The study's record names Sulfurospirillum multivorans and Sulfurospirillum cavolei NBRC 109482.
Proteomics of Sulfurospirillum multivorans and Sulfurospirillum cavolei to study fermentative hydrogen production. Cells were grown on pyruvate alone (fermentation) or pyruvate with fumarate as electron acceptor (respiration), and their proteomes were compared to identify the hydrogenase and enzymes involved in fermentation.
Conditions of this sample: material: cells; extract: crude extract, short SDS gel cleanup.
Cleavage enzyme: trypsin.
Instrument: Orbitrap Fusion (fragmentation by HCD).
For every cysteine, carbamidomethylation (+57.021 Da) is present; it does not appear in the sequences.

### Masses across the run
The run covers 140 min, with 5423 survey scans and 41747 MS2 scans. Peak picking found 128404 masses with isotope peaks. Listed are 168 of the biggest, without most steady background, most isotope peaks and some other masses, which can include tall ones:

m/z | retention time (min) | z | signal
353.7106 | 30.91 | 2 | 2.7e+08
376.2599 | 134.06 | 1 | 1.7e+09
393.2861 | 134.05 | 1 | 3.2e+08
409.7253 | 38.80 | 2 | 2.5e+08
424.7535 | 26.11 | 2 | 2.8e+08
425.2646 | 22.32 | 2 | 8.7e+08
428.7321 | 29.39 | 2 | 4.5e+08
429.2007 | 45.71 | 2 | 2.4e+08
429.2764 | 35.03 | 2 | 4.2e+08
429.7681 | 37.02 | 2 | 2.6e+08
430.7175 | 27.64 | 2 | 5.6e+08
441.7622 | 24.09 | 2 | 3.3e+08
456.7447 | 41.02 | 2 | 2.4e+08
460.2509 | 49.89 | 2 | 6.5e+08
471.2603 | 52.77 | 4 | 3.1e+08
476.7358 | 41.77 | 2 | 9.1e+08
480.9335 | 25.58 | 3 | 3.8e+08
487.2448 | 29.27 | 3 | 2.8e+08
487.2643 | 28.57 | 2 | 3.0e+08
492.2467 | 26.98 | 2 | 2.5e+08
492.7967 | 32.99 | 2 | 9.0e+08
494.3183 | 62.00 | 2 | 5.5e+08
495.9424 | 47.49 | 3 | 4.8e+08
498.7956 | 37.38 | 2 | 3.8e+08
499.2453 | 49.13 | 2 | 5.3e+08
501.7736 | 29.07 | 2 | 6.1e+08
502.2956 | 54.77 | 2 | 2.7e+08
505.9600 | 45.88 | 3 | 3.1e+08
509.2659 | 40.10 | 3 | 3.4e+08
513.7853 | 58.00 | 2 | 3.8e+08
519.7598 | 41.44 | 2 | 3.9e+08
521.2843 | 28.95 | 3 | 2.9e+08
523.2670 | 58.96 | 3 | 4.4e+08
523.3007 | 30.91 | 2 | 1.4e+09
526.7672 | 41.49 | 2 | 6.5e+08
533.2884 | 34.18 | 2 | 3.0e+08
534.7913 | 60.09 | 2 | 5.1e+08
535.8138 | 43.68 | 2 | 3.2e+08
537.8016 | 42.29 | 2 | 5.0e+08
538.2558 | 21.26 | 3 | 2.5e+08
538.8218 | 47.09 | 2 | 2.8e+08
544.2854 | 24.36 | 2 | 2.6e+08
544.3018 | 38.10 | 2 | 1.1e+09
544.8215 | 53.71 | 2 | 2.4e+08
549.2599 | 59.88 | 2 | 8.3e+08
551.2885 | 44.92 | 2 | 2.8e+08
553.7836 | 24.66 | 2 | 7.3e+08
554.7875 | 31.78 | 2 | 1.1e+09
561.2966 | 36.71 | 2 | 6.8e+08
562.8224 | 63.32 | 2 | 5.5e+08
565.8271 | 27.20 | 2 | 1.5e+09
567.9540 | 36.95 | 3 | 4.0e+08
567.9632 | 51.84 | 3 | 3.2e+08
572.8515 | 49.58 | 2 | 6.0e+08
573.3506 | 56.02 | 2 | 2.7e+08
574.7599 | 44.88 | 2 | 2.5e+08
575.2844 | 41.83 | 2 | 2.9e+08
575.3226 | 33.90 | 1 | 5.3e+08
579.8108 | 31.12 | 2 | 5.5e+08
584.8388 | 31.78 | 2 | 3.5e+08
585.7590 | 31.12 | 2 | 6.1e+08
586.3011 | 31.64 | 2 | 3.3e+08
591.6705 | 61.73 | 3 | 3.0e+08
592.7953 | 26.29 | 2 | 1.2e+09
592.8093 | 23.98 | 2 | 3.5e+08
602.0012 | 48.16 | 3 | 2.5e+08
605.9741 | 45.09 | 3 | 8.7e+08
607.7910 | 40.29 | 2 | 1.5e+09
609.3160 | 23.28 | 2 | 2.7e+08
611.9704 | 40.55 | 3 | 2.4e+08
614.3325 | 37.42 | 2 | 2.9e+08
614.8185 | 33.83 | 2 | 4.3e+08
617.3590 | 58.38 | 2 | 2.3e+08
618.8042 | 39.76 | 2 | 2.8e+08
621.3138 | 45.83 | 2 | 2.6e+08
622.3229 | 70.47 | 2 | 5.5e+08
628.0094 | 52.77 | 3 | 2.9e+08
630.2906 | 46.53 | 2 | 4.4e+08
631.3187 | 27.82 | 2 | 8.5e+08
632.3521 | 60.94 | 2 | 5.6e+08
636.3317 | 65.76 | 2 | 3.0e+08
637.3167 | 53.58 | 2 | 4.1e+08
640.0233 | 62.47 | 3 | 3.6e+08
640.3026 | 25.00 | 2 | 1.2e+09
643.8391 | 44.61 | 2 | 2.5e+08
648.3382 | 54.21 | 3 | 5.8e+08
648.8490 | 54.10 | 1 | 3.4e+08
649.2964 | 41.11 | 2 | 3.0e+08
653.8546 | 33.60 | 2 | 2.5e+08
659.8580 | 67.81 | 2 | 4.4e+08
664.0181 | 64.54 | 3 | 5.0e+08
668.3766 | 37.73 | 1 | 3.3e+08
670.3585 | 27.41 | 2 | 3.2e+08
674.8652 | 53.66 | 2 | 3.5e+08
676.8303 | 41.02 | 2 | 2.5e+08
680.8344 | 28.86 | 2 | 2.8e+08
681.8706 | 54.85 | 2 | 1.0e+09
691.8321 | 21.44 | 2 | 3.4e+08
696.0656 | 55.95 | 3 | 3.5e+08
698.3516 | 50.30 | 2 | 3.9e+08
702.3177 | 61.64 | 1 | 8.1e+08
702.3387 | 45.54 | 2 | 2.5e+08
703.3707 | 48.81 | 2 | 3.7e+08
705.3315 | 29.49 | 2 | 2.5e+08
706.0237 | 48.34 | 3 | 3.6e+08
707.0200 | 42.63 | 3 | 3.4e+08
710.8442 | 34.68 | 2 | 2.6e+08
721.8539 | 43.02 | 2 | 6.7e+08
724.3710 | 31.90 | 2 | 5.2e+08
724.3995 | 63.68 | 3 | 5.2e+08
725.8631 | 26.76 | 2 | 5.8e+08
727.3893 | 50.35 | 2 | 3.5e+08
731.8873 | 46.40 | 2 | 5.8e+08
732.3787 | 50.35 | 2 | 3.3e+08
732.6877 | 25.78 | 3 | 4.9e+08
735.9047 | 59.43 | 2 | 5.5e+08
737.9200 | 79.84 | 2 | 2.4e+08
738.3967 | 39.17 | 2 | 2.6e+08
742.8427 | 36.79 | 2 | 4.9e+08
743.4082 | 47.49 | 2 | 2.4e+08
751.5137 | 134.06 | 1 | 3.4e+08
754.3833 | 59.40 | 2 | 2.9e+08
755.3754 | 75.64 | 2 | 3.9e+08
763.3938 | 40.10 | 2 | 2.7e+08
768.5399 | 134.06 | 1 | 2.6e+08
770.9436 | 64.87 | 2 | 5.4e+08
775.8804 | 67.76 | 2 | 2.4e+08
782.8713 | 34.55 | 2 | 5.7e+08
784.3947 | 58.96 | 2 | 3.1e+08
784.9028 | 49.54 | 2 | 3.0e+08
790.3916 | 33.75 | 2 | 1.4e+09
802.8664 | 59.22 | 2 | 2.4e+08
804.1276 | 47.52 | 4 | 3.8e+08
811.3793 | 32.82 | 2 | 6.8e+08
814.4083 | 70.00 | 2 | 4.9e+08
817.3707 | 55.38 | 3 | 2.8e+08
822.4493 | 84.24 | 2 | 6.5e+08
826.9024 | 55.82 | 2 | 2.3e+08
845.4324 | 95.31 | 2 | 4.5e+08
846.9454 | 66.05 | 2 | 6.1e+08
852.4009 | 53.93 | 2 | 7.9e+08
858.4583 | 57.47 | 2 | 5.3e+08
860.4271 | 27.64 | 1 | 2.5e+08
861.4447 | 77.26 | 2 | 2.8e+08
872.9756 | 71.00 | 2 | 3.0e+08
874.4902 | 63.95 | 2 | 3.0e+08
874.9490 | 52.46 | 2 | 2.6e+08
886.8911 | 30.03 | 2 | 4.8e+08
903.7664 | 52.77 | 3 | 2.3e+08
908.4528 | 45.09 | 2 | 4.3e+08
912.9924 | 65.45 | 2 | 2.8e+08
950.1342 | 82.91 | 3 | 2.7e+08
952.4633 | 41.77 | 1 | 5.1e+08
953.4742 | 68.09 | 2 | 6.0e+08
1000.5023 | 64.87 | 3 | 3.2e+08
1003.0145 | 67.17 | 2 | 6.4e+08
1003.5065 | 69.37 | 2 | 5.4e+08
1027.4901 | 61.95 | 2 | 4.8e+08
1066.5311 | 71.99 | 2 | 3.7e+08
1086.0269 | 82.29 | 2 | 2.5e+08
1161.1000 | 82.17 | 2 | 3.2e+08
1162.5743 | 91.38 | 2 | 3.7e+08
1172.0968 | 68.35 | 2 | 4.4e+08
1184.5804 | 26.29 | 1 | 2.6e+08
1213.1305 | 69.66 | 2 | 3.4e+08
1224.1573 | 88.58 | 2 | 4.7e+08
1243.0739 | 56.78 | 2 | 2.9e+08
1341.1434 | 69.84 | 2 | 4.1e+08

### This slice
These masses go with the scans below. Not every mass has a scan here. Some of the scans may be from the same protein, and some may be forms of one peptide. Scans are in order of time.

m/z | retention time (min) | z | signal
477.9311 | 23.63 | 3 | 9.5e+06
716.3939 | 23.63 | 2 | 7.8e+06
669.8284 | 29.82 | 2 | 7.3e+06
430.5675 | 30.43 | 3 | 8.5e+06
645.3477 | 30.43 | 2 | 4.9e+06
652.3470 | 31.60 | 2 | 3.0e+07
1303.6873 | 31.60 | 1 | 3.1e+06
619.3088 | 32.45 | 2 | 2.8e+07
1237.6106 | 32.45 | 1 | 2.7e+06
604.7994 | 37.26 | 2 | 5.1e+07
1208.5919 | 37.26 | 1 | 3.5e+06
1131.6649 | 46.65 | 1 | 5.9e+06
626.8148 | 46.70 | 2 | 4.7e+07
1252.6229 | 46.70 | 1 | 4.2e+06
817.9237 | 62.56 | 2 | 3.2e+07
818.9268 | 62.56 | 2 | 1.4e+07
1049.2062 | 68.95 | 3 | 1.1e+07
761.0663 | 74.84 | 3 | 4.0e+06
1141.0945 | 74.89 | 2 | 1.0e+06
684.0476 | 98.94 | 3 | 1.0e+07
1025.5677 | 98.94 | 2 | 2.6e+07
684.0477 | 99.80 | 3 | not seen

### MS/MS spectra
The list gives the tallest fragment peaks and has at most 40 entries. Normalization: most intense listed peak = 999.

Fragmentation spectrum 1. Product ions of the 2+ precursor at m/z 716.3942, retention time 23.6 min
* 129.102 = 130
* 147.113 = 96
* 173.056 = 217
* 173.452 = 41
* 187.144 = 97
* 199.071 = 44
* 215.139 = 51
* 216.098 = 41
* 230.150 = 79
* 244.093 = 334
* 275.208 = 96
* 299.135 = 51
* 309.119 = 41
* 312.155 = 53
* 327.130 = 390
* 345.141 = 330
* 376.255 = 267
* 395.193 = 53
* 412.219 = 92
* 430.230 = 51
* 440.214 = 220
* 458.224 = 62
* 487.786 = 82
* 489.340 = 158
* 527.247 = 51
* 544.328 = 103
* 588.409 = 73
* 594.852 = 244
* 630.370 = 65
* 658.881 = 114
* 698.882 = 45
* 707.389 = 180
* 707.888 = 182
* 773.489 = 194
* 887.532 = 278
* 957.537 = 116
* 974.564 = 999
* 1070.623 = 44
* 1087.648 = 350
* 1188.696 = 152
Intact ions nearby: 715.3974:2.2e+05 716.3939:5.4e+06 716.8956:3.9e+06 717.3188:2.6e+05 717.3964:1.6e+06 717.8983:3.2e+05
Best hit: DGATLSNGQVITKK (0.99)
Assignments: {"129.102": "y1-H2O", "147.113": "y1", "173.056": "b2", "187.144": "int TL-CO", "215.139": "int TL", "216.098": "a3", "230.150": "int TK", "244.093": "b3", "275.208": "y2", "327.130": "b4-H2O", "345.141": "b4", "376.255": "y3", "430.230": "a5", "440.214": "b5-H2O", "458.224": "b5", "487.786": "y9++", "489.340": "y4", "527.247": "b6-H2O", "544.328": "y10++", "588.409": "y5", "594.852": "y11++", "630.370": "y12++", "658.881": "y13++", "707.389": "prec-H2O++", "707.888": "prec-H2O++ isotope", "773.489": "y7", "887.532": "y8", "957.537": "y9-NH3", "974.564": "y9", "1070.623": "y10-NH3", "1087.648": "y10", "1188.696": "y11"}

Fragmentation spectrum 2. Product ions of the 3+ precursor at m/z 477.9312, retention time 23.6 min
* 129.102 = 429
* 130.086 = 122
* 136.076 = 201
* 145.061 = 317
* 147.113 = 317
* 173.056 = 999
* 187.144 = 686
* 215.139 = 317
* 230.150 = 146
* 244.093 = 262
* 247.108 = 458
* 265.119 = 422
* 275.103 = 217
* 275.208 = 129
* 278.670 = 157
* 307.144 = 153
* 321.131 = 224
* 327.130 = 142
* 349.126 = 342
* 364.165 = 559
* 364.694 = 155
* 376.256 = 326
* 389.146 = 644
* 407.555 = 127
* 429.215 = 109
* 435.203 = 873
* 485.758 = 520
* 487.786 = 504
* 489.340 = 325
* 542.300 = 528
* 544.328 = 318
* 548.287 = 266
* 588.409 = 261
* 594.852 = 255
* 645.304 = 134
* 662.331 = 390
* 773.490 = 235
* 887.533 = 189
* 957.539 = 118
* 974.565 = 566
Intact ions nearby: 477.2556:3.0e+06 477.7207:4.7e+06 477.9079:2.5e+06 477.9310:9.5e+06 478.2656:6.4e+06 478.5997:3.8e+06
Same neutral mass as scan 1, at another charge and at about the same time. The peaks in common include that scan's y4, y5, y7, y8, y9, y9++, y10++ and y11++.
Best hit: DGATLSNGQVITKK (0.99)
Assignments: {"129.102": "y1-H2O", "130.086": "y1-NH3", "145.061": "a2", "147.113": "y1", "173.056": "b2", "187.144": "int TL-CO", "215.139": "int TL", "230.150": "int TK", "244.093": "b3", "275.208": "y2", "327.130": "b4-H2O", "376.256": "y3", "487.786": "y9++", "489.340": "y4", "544.328": "y10++", "588.409": "y5", "594.852": "y11++", "773.490": "y7", "887.533": "y8", "957.539": "y9-NH3", "974.565": "y9"}

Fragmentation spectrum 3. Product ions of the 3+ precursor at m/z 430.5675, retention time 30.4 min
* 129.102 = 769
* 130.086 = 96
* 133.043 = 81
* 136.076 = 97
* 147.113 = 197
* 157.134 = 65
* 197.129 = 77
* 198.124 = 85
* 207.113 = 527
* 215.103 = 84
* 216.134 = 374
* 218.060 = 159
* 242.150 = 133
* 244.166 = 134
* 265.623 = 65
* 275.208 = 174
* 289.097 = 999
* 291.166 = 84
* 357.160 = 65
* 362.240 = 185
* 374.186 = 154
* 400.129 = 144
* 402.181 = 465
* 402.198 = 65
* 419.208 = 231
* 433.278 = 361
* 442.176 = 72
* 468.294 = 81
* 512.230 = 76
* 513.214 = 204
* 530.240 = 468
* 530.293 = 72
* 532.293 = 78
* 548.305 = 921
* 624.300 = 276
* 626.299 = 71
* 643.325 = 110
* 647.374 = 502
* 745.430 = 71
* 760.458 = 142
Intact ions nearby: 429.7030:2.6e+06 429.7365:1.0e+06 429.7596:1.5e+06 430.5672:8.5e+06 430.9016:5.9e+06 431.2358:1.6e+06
Best hit: CGALQIVDASKK (0.99)
Assignments: {"129.102": "y1-H2O", "130.086": "y1-NH3", "133.043": "a1", "147.113": "y1", "198.124": "int SK-H2O", "215.103": "int VD", "216.134": "int SK", "218.060": "b2", "242.150": "int LQ", "275.208": "y2", "289.097": "b3", "362.240": "y3", "374.186": "a4", "402.181": "b4", "402.198": "int DASK", "433.278": "y4", "512.230": "b5-H2O", "513.214": "b5-NH3", "530.240": "b5", "530.293": "y5-H2O", "548.305": "y5", "626.299": "b6-NH3", "643.325": "b6", "647.374": "y6", "760.458": "y7"}

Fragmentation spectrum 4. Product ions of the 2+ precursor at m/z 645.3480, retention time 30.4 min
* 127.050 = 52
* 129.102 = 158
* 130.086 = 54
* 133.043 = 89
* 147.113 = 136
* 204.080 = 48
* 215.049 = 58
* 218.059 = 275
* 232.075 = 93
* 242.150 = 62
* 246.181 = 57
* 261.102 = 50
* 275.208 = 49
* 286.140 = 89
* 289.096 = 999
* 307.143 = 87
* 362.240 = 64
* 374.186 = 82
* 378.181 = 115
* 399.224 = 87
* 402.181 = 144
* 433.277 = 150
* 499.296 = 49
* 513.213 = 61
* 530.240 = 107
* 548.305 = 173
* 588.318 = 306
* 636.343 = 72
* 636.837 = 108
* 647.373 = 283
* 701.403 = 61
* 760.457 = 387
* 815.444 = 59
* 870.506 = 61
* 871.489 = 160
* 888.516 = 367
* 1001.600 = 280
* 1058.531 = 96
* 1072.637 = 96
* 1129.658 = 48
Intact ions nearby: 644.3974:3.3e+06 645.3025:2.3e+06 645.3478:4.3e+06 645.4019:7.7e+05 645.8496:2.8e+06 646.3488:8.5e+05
The same neutral mass as scan 3, at another charge and at about the same time. Shared peaks include that scan's b5, y1, y2, y3, y4, y5, y6 and y7.
Best hit: CGALQIVDASKK (0.99)
Assignments: {"129.102": "y1-H2O", "130.086": "y1-NH3", "133.043": "a1", "147.113": "y1", "218.059": "b2", "242.150": "int LQ", "261.102": "a3", "275.208": "y2", "286.140": "int VDA", "289.096": "b3", "362.240": "y3", "374.186": "a4", "399.224": "int IVDA", "402.181": "b4", "433.277": "y4", "513.213": "b5-NH3", "530.240": "b5", "548.305": "y5", "636.343": "prec-H2O++", "636.837": "prec-NH3++", "647.373": "y6", "760.457": "y7", "870.506": "y8-H2O", "871.489": "y8-NH3", "888.516": "y8", "1001.600": "y9", "1072.637": "y10", "1129.658": "y11"}
Further peaks fit a co-eluting peptide: ACDQNLPIACK [z=2] - b2 232.075, y2 307.143, y3 378.181, y5 588.318, y6 701.403, y7 815.444, y9 1058.531

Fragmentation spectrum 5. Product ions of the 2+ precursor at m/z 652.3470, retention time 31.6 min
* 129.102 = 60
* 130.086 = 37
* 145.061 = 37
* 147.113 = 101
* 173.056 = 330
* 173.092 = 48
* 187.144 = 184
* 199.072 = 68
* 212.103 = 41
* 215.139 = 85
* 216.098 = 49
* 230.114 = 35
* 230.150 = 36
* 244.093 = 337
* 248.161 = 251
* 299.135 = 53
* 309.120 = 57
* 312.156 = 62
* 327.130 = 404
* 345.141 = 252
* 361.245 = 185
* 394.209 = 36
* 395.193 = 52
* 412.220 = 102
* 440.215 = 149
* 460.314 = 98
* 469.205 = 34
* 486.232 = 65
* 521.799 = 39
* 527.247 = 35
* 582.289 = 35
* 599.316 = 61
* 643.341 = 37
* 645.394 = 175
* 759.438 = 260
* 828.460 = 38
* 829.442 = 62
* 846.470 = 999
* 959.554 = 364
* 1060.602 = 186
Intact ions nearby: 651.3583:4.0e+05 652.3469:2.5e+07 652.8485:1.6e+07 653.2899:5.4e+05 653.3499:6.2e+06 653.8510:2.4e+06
Compared with scan 2, the neutral mass is about 128.09 Da lighter. The peaks in common include scan 2's b2, b3 and y1. Shifted by that mass: that scan's y3 to 248.161 (y2 here), y4 to 361.245 (y3 here), y5 to 460.314 (y4 here), y7 to 645.394 (y6 here), y8 to 759.438 (y7 here).
Best hit: DGATLSNGQVITK (0.99)
Assignments: {"129.102": "y1-H2O", "130.086": "y1-NH3", "145.061": "a2", "147.113": "y1", "173.056": "b2", "173.092": "int AT", "187.144": "int TL-CO", "212.103": "int GAT-H2O", "215.139": "int TL", "216.098": "a3", "230.114": "int GAT", "230.150": "y2-H2O", "244.093": "b3", "248.161": "y2", "327.130": "b4-H2O", "345.141": "b4", "361.245": "y3", "440.215": "b5-H2O", "460.314": "y4", "521.799": "y10-H2O++", "527.247": "b6-H2O", "643.341": "prec-H2O++", "645.394": "y6", "759.438": "y7", "828.460": "y8-H2O", "829.442": "y8-NH3", "846.470": "y8", "959.554": "y9", "1060.602": "y10"}

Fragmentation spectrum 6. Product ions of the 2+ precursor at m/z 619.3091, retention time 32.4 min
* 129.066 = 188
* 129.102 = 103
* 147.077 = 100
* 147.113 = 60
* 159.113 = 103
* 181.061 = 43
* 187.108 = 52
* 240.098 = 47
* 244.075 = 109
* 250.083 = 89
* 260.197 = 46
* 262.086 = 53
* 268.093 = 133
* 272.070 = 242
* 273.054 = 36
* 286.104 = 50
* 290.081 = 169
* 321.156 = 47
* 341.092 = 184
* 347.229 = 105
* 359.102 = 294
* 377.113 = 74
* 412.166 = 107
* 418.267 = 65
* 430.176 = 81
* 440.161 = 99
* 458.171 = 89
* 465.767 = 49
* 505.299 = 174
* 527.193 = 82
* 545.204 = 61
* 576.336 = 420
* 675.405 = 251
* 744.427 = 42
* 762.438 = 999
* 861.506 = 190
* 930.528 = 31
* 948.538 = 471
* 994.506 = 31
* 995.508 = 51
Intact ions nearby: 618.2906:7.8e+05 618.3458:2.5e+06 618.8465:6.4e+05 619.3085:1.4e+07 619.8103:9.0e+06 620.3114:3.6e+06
Best hit: ECSVSVASASLK (0.99)
Assignments: {"129.102": "y1-H2O", "147.113": "y1", "159.113": "int SV-CO", "187.108": "int SV", "260.197": "y2", "262.086": "a2", "272.070": "b2-H2O", "290.081": "b2", "347.229": "y3", "359.102": "b3-H2O", "377.113": "b3", "418.267": "y4", "458.171": "b4-H2O", "465.767": "y10-H2O++", "505.299": "y5", "545.204": "b5-H2O", "576.336": "y6", "675.405": "y7", "744.427": "y8-H2O", "762.438": "y8", "861.506": "y9", "930.528": "y10-H2O", "948.538": "y10"}

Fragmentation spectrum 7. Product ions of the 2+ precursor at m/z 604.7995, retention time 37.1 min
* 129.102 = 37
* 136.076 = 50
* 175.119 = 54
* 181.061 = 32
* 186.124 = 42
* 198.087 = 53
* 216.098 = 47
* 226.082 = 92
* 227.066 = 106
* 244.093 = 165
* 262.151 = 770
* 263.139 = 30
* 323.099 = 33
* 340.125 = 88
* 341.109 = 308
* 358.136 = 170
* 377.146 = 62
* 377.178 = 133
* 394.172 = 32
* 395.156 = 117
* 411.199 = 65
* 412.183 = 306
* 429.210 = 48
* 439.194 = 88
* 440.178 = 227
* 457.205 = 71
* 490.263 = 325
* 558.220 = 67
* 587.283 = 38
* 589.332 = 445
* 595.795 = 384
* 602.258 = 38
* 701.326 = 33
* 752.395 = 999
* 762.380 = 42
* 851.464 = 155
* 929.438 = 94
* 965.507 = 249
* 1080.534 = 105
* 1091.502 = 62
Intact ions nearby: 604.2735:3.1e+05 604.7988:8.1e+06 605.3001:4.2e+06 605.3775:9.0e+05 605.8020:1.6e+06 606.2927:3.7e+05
Best hit: QDNVYVLDSR (0.99)
Assignments: {"136.076": "immonium Y", "175.119": "y1", "216.098": "a2", "226.082": "b2-H2O", "227.066": "b2-NH3", "244.093": "b2", "262.151": "y2", "263.139": "int VY", "340.125": "b3-H2O", "341.109": "b3-NH3", "358.136": "b3", "377.178": "y3", "429.210": "a4", "439.194": "b4-H2O", "440.178": "b4-NH3", "457.205": "b4", "490.263": "y4", "589.332": "y5", "595.795": "prec-H2O++", "602.258": "b5-H2O", "701.326": "b6-H2O", "752.395": "y6", "851.464": "y7", "929.438": "b8-H2O", "965.507": "y8", "1080.534": "y9"}

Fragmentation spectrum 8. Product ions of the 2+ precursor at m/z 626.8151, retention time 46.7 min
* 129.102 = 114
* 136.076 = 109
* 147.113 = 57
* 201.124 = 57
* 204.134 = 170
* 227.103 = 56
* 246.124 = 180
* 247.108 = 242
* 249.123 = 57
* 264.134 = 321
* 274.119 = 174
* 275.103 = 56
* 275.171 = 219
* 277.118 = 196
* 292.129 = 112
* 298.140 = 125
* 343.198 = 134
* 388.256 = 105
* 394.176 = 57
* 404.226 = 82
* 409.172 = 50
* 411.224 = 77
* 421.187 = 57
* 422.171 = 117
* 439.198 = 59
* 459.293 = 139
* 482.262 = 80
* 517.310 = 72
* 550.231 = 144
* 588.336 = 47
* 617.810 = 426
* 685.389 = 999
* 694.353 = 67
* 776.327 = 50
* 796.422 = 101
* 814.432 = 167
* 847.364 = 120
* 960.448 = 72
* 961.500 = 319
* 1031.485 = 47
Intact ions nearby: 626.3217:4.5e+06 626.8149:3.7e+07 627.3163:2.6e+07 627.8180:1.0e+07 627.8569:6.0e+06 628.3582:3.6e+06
Best hit: QYFEPEALAGK (0.99)
Assignments: {"129.102": "y1-H2O", "136.076": "immonium Y", "147.113": "y1", "204.134": "y2", "227.103": "int EP", "249.123": "int FE-CO", "264.134": "a2", "274.119": "b2-H2O", "275.103": "b2-NH3", "275.171": "y3", "277.118": "int FE", "292.129": "b2", "298.140": "int PEA", "343.198": "y7++", "388.256": "y4", "411.224": "int PEAL", "421.187": "b3-H2O", "422.171": "b3-NH3", "439.198": "b3", "459.293": "y5", "482.262": "int PEALA", "550.231": "b4-H2O", "588.336": "y6", "617.810": "prec-H2O++", "685.389": "y7", "776.327": "b6-H2O", "796.422": "y8-H2O", "814.432": "y8", "847.364": "b7-H2O", "960.448": "b8-H2O", "961.500": "y9", "1031.485": "b9-H2O"}

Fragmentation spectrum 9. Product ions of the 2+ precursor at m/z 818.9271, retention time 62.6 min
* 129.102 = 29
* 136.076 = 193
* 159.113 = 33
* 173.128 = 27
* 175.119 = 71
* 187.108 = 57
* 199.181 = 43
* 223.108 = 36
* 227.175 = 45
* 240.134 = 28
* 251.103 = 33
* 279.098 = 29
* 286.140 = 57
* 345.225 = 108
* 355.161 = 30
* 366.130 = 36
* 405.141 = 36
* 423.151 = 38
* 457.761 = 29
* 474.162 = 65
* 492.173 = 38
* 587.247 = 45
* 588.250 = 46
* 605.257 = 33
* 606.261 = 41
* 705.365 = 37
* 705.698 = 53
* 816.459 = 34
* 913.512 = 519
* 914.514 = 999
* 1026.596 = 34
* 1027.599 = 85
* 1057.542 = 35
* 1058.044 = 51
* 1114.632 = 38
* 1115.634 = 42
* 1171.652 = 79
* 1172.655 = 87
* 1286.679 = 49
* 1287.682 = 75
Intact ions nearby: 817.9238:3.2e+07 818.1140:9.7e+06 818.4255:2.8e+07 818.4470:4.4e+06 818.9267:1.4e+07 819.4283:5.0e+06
Best hit: VSYDGSLPGSIVDAVR picked at isotope +2 (0.90)
Assignments: {"136.076": "immonium Y", "159.113": "a2", "175.119": "y1", "187.108": "b2", "286.140": "int VDA", "345.225": "y3", "366.130": "int SYD", "423.151": "int SYDG", "816.459": "y8", "913.512": "y9", "914.514": "y9 isotope", "1026.596": "y10", "1027.599": "y10 isotope"}

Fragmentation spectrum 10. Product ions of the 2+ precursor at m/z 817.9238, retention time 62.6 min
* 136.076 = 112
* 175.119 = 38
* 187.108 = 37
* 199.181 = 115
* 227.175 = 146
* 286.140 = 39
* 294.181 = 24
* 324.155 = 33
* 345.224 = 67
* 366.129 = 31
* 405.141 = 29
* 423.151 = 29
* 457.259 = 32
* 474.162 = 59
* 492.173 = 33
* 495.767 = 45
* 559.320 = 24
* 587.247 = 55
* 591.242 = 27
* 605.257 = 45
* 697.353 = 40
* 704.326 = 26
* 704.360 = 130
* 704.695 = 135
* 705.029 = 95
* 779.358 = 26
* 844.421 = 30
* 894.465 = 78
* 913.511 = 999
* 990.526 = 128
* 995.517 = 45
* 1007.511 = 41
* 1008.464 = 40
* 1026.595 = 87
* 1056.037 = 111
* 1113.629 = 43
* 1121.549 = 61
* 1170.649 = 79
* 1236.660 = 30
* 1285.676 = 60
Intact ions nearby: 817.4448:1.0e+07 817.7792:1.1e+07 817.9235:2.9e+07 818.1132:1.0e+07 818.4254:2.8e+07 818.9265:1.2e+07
Best hit: VSYDGSLPGSIVDAVR (0.99)
Assignments: {"136.076": "immonium Y", "175.119": "y1", "187.108": "b2", "286.140": "int VDA", "345.224": "y3", "366.129": "int SYD", "423.151": "int SYDG", "457.259": "y9++", "559.320": "y5", "591.242": "b6-H2O", "704.326": "b7-H2O", "913.511": "y9", "1026.595": "y10", "1113.629": "y11", "1170.649": "y12", "1285.676": "y13"}

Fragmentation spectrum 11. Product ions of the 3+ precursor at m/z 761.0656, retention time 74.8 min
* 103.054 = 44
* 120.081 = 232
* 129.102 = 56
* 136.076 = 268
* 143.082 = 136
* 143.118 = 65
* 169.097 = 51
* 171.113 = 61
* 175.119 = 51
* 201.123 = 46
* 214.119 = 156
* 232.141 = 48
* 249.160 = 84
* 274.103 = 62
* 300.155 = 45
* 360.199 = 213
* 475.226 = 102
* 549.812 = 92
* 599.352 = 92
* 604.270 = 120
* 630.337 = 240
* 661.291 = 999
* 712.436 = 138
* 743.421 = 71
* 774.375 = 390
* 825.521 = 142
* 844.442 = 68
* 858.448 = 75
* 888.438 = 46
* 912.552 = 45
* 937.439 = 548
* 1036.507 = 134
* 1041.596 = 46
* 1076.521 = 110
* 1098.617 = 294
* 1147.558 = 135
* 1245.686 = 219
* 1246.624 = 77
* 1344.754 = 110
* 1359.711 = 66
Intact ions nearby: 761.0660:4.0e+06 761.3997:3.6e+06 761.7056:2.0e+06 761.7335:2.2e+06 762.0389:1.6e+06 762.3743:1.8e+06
Best hit: KGLSNVILSEGFVYLGEDQGR (0.99)
Assignments: {"120.081": "immonium F", "136.076": "immonium Y", "143.118": "int GL-CO", "169.097": "b2-NH3", "171.113": "int GL", "175.119": "y1", "201.123": "int LS", "214.119": "int NV", "232.141": "y2", "274.103": "int SEG", "300.155": "int LGE", "360.199": "y3", "475.226": "y4", "549.812": "b11++", "599.352": "b6", "604.270": "y5", "661.291": "y6", "712.436": "b7", "774.375": "y7", "825.521": "b8", "912.552": "b9", "937.439": "y8", "1036.507": "y9", "1041.596": "b10", "1098.617": "b11", "1245.686": "b12", "1344.754": "b13"}

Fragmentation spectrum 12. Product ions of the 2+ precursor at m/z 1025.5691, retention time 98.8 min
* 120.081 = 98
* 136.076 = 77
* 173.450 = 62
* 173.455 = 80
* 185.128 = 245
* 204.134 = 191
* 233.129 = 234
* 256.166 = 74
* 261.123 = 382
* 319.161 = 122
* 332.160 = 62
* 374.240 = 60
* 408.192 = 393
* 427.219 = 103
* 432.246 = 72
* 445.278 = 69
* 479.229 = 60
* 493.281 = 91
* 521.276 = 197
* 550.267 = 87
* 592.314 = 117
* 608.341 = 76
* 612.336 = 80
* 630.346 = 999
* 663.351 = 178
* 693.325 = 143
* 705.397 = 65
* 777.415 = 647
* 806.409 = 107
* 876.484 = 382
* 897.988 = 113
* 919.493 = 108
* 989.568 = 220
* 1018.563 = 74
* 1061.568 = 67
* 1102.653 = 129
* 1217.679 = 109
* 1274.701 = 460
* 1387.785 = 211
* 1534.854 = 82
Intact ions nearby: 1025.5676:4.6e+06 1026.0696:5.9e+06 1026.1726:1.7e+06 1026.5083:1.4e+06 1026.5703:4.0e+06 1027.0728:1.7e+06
Best hit: IAAPYFLGDLIVFPTLDGK (0.99)
Assignments: {"120.081": "immonium F", "136.076": "immonium Y", "185.128": "b2", "204.134": "y2", "233.129": "int PY-CO", "256.166": "b3", "261.123": "int PY", "319.161": "y3", "332.160": "int APY", "408.192": "int PYF", "427.219": "int PTLD", "432.246": "y4", "479.229": "int APYF", "521.276": "int PYFL", "612.336": "y6-H2O", "630.346": "y6", "663.351": "b6", "693.325": "int PYFLGD", "777.415": "y7", "876.484": "y8", "897.988": "y16++", "989.568": "y9", "1061.568": "b10", "1102.653": "y10", "1217.679": "y11", "1274.701": "y12", "1387.785": "y13", "1534.854": "y14"}

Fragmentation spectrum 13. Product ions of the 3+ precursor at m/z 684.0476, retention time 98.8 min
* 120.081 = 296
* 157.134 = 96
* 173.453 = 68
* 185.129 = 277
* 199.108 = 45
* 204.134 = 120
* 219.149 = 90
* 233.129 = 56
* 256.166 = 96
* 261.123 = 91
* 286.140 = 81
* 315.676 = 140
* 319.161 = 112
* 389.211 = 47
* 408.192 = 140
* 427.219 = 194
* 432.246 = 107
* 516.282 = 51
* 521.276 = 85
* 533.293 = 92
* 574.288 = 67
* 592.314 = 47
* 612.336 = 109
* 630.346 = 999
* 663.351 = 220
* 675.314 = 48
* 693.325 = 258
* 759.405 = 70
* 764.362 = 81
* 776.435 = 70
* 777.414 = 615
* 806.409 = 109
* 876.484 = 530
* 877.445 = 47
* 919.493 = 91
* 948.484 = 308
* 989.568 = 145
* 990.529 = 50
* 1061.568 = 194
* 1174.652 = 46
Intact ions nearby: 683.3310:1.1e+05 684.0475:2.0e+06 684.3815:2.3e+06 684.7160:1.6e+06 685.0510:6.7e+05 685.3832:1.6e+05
The same neutral mass as scan 12, at another charge and at about the same time. The peaks in common include that scan's b10, y2, y3, y4, y6, y7, y8 and y9.
Best hit: IAAPYFLGDLIVFPTLDGK (0.99)
Assignments: {"120.081": "immonium F", "157.134": "a2", "185.129": "b2", "199.108": "int PT", "204.134": "y2", "233.129": "int PY-CO", "256.166": "b3", "261.123": "int PY", "286.140": "int LGD", "315.676": "y6++", "319.161": "y3", "389.211": "y7++", "408.192": "int PYF", "427.219": "int PTLD", "432.246": "y4", "516.282": "b5", "521.276": "int PYFL", "533.293": "y5", "612.336": "y6-H2O", "630.346": "y6", "663.351": "b6", "693.325": "int PYFLGD", "759.405": "y7-H2O", "776.435": "b7", "777.414": "y7", "876.484": "y8", "948.484": "b9", "989.568": "y9", "1061.568": "b10", "1174.652": "b11"}

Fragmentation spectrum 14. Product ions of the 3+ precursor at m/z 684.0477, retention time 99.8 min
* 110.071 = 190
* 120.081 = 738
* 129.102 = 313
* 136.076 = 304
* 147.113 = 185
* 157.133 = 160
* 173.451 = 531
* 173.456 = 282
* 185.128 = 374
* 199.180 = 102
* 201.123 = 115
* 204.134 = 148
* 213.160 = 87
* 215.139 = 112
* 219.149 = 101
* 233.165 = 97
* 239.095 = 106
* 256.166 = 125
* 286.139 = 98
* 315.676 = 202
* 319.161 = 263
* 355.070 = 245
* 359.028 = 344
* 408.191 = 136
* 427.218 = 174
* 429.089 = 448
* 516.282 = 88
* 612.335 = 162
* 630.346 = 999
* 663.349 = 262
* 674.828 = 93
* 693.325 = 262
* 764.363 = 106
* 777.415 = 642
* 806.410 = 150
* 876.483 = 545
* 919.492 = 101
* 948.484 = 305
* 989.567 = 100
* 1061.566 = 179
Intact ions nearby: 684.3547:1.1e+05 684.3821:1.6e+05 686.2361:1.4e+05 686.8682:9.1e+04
The same precursor as scan 13. The peaks in common include scan 13's b10, y2, y3, y6, y6++, y7, y8 and y9.
Best hit: IAAPYFLGDLIVFPTLDGK (0.99)
Assignments: {"120.081": "immonium F", "129.102": "y1-H2O", "136.076": "immonium Y", "147.113": "y1", "157.133": "a2", "185.128": "b2", "204.134": "y2", "213.160": "int IV", "215.139": "int TL", "256.166": "b3", "286.139": "int LGD", "315.676": "y6++", "319.161": "y3", "408.191": "int PYF", "427.218": "int PTLD", "516.282": "b5", "612.335": "y6-H2O", "630.346": "y6", "663.349": "b6", "693.325": "int PYFLGD", "777.415": "y7", "876.483": "y8", "948.484": "b9", "989.567": "y9", "1061.566": "b10"}

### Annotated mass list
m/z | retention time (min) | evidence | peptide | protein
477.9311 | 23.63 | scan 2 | DGATLSNGQVITKK | Pyrrolo-quinoline quinone repeat domain-containing protein (A0AA86DZ35)
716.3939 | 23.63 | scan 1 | DGATLSNGQVITKK | Pyrrolo-quinoline quinone repeat domain-containing protein (A0AA86DZ35)
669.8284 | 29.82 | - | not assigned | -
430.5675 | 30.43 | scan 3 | CGALQIVDASKK | Pyrrolo-quinoline quinone repeat domain-containing protein (A0AA86DZ35)
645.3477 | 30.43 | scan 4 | CGALQIVDASKK | Pyrrolo-quinoline quinone repeat domain-containing protein (A0AA86DZ35)
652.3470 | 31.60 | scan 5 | DGATLSNGQVITK | Pyrrolo-quinoline quinone repeat domain-containing protein (A0AA86DZ35)
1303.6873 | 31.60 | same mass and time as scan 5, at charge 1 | DGATLSNGQVITK | Pyrrolo-quinoline quinone repeat domain-containing protein (A0AA86DZ35)
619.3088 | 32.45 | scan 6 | ECSVSVASASLK | Pyrrolo-quinoline quinone repeat domain-containing protein (A0AA86DZ35)
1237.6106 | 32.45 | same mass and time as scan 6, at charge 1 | ECSVSVASASLK | Pyrrolo-quinoline quinone repeat domain-containing protein (A0AA86DZ35)
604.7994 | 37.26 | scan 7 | QDNVYVLDSR | Pyrrolo-quinoline quinone repeat domain-containing protein (A0AA86DZ35)
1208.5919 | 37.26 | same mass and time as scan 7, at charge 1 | QDNVYVLDSR | Pyrrolo-quinoline quinone repeat domain-containing protein (A0AA86DZ35)
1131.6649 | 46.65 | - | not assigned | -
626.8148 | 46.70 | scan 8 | QYFEPEALAGK | Pyrrolo-quinoline quinone repeat domain-containing protein (A0AA86DZ35)
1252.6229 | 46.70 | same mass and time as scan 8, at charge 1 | QYFEPEALAGK | Pyrrolo-quinoline quinone repeat domain-containing protein (A0AA86DZ35)
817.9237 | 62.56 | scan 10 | VSYDGSLPGSIVDAVR | Pyrrolo-quinoline quinone repeat domain-containing protein (A0AA86DZ35)
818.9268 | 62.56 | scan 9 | VSYDGSLPGSIVDAVR picked at isotope +2 | Pyrrolo-quinoline quinone repeat domain-containing protein (A0AA86DZ35)
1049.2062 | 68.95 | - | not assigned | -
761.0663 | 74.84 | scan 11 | KGLSNVILSEGFVYLGEDQGR | Pyrrolo-quinoline quinone repeat domain-containing protein (A0AA86DZ35)
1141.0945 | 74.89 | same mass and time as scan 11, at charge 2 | KGLSNVILSEGFVYLGEDQGR | Pyrrolo-quinoline quinone repeat domain-containing protein (A0AA86DZ35)
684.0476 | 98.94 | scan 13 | IAAPYFLGDLIVFPTLDGK | Pyrrolo-quinoline quinone repeat domain-containing protein (A0AA86DZ35)
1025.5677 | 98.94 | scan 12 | IAAPYFLGDLIVFPTLDGK | Pyrrolo-quinoline quinone repeat domain-containing protein (A0AA86DZ35)
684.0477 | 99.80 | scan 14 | IAAPYFLGDLIVFPTLDGK | Pyrrolo-quinoline quinone repeat domain-containing protein (A0AA86DZ35)

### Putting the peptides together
- Scans 1, 2, 3, 4, 5, 6, 7, 8, 9, 10, 11, 12, 13 and 14: 9 peptides of Pyrrolo-quinoline quinone repeat domain-containing protein (SMUL_0761, A0AA86DZ35). These scans cover residues 25-85, 92-103, 109-120 and 149-177 of its 336 residues.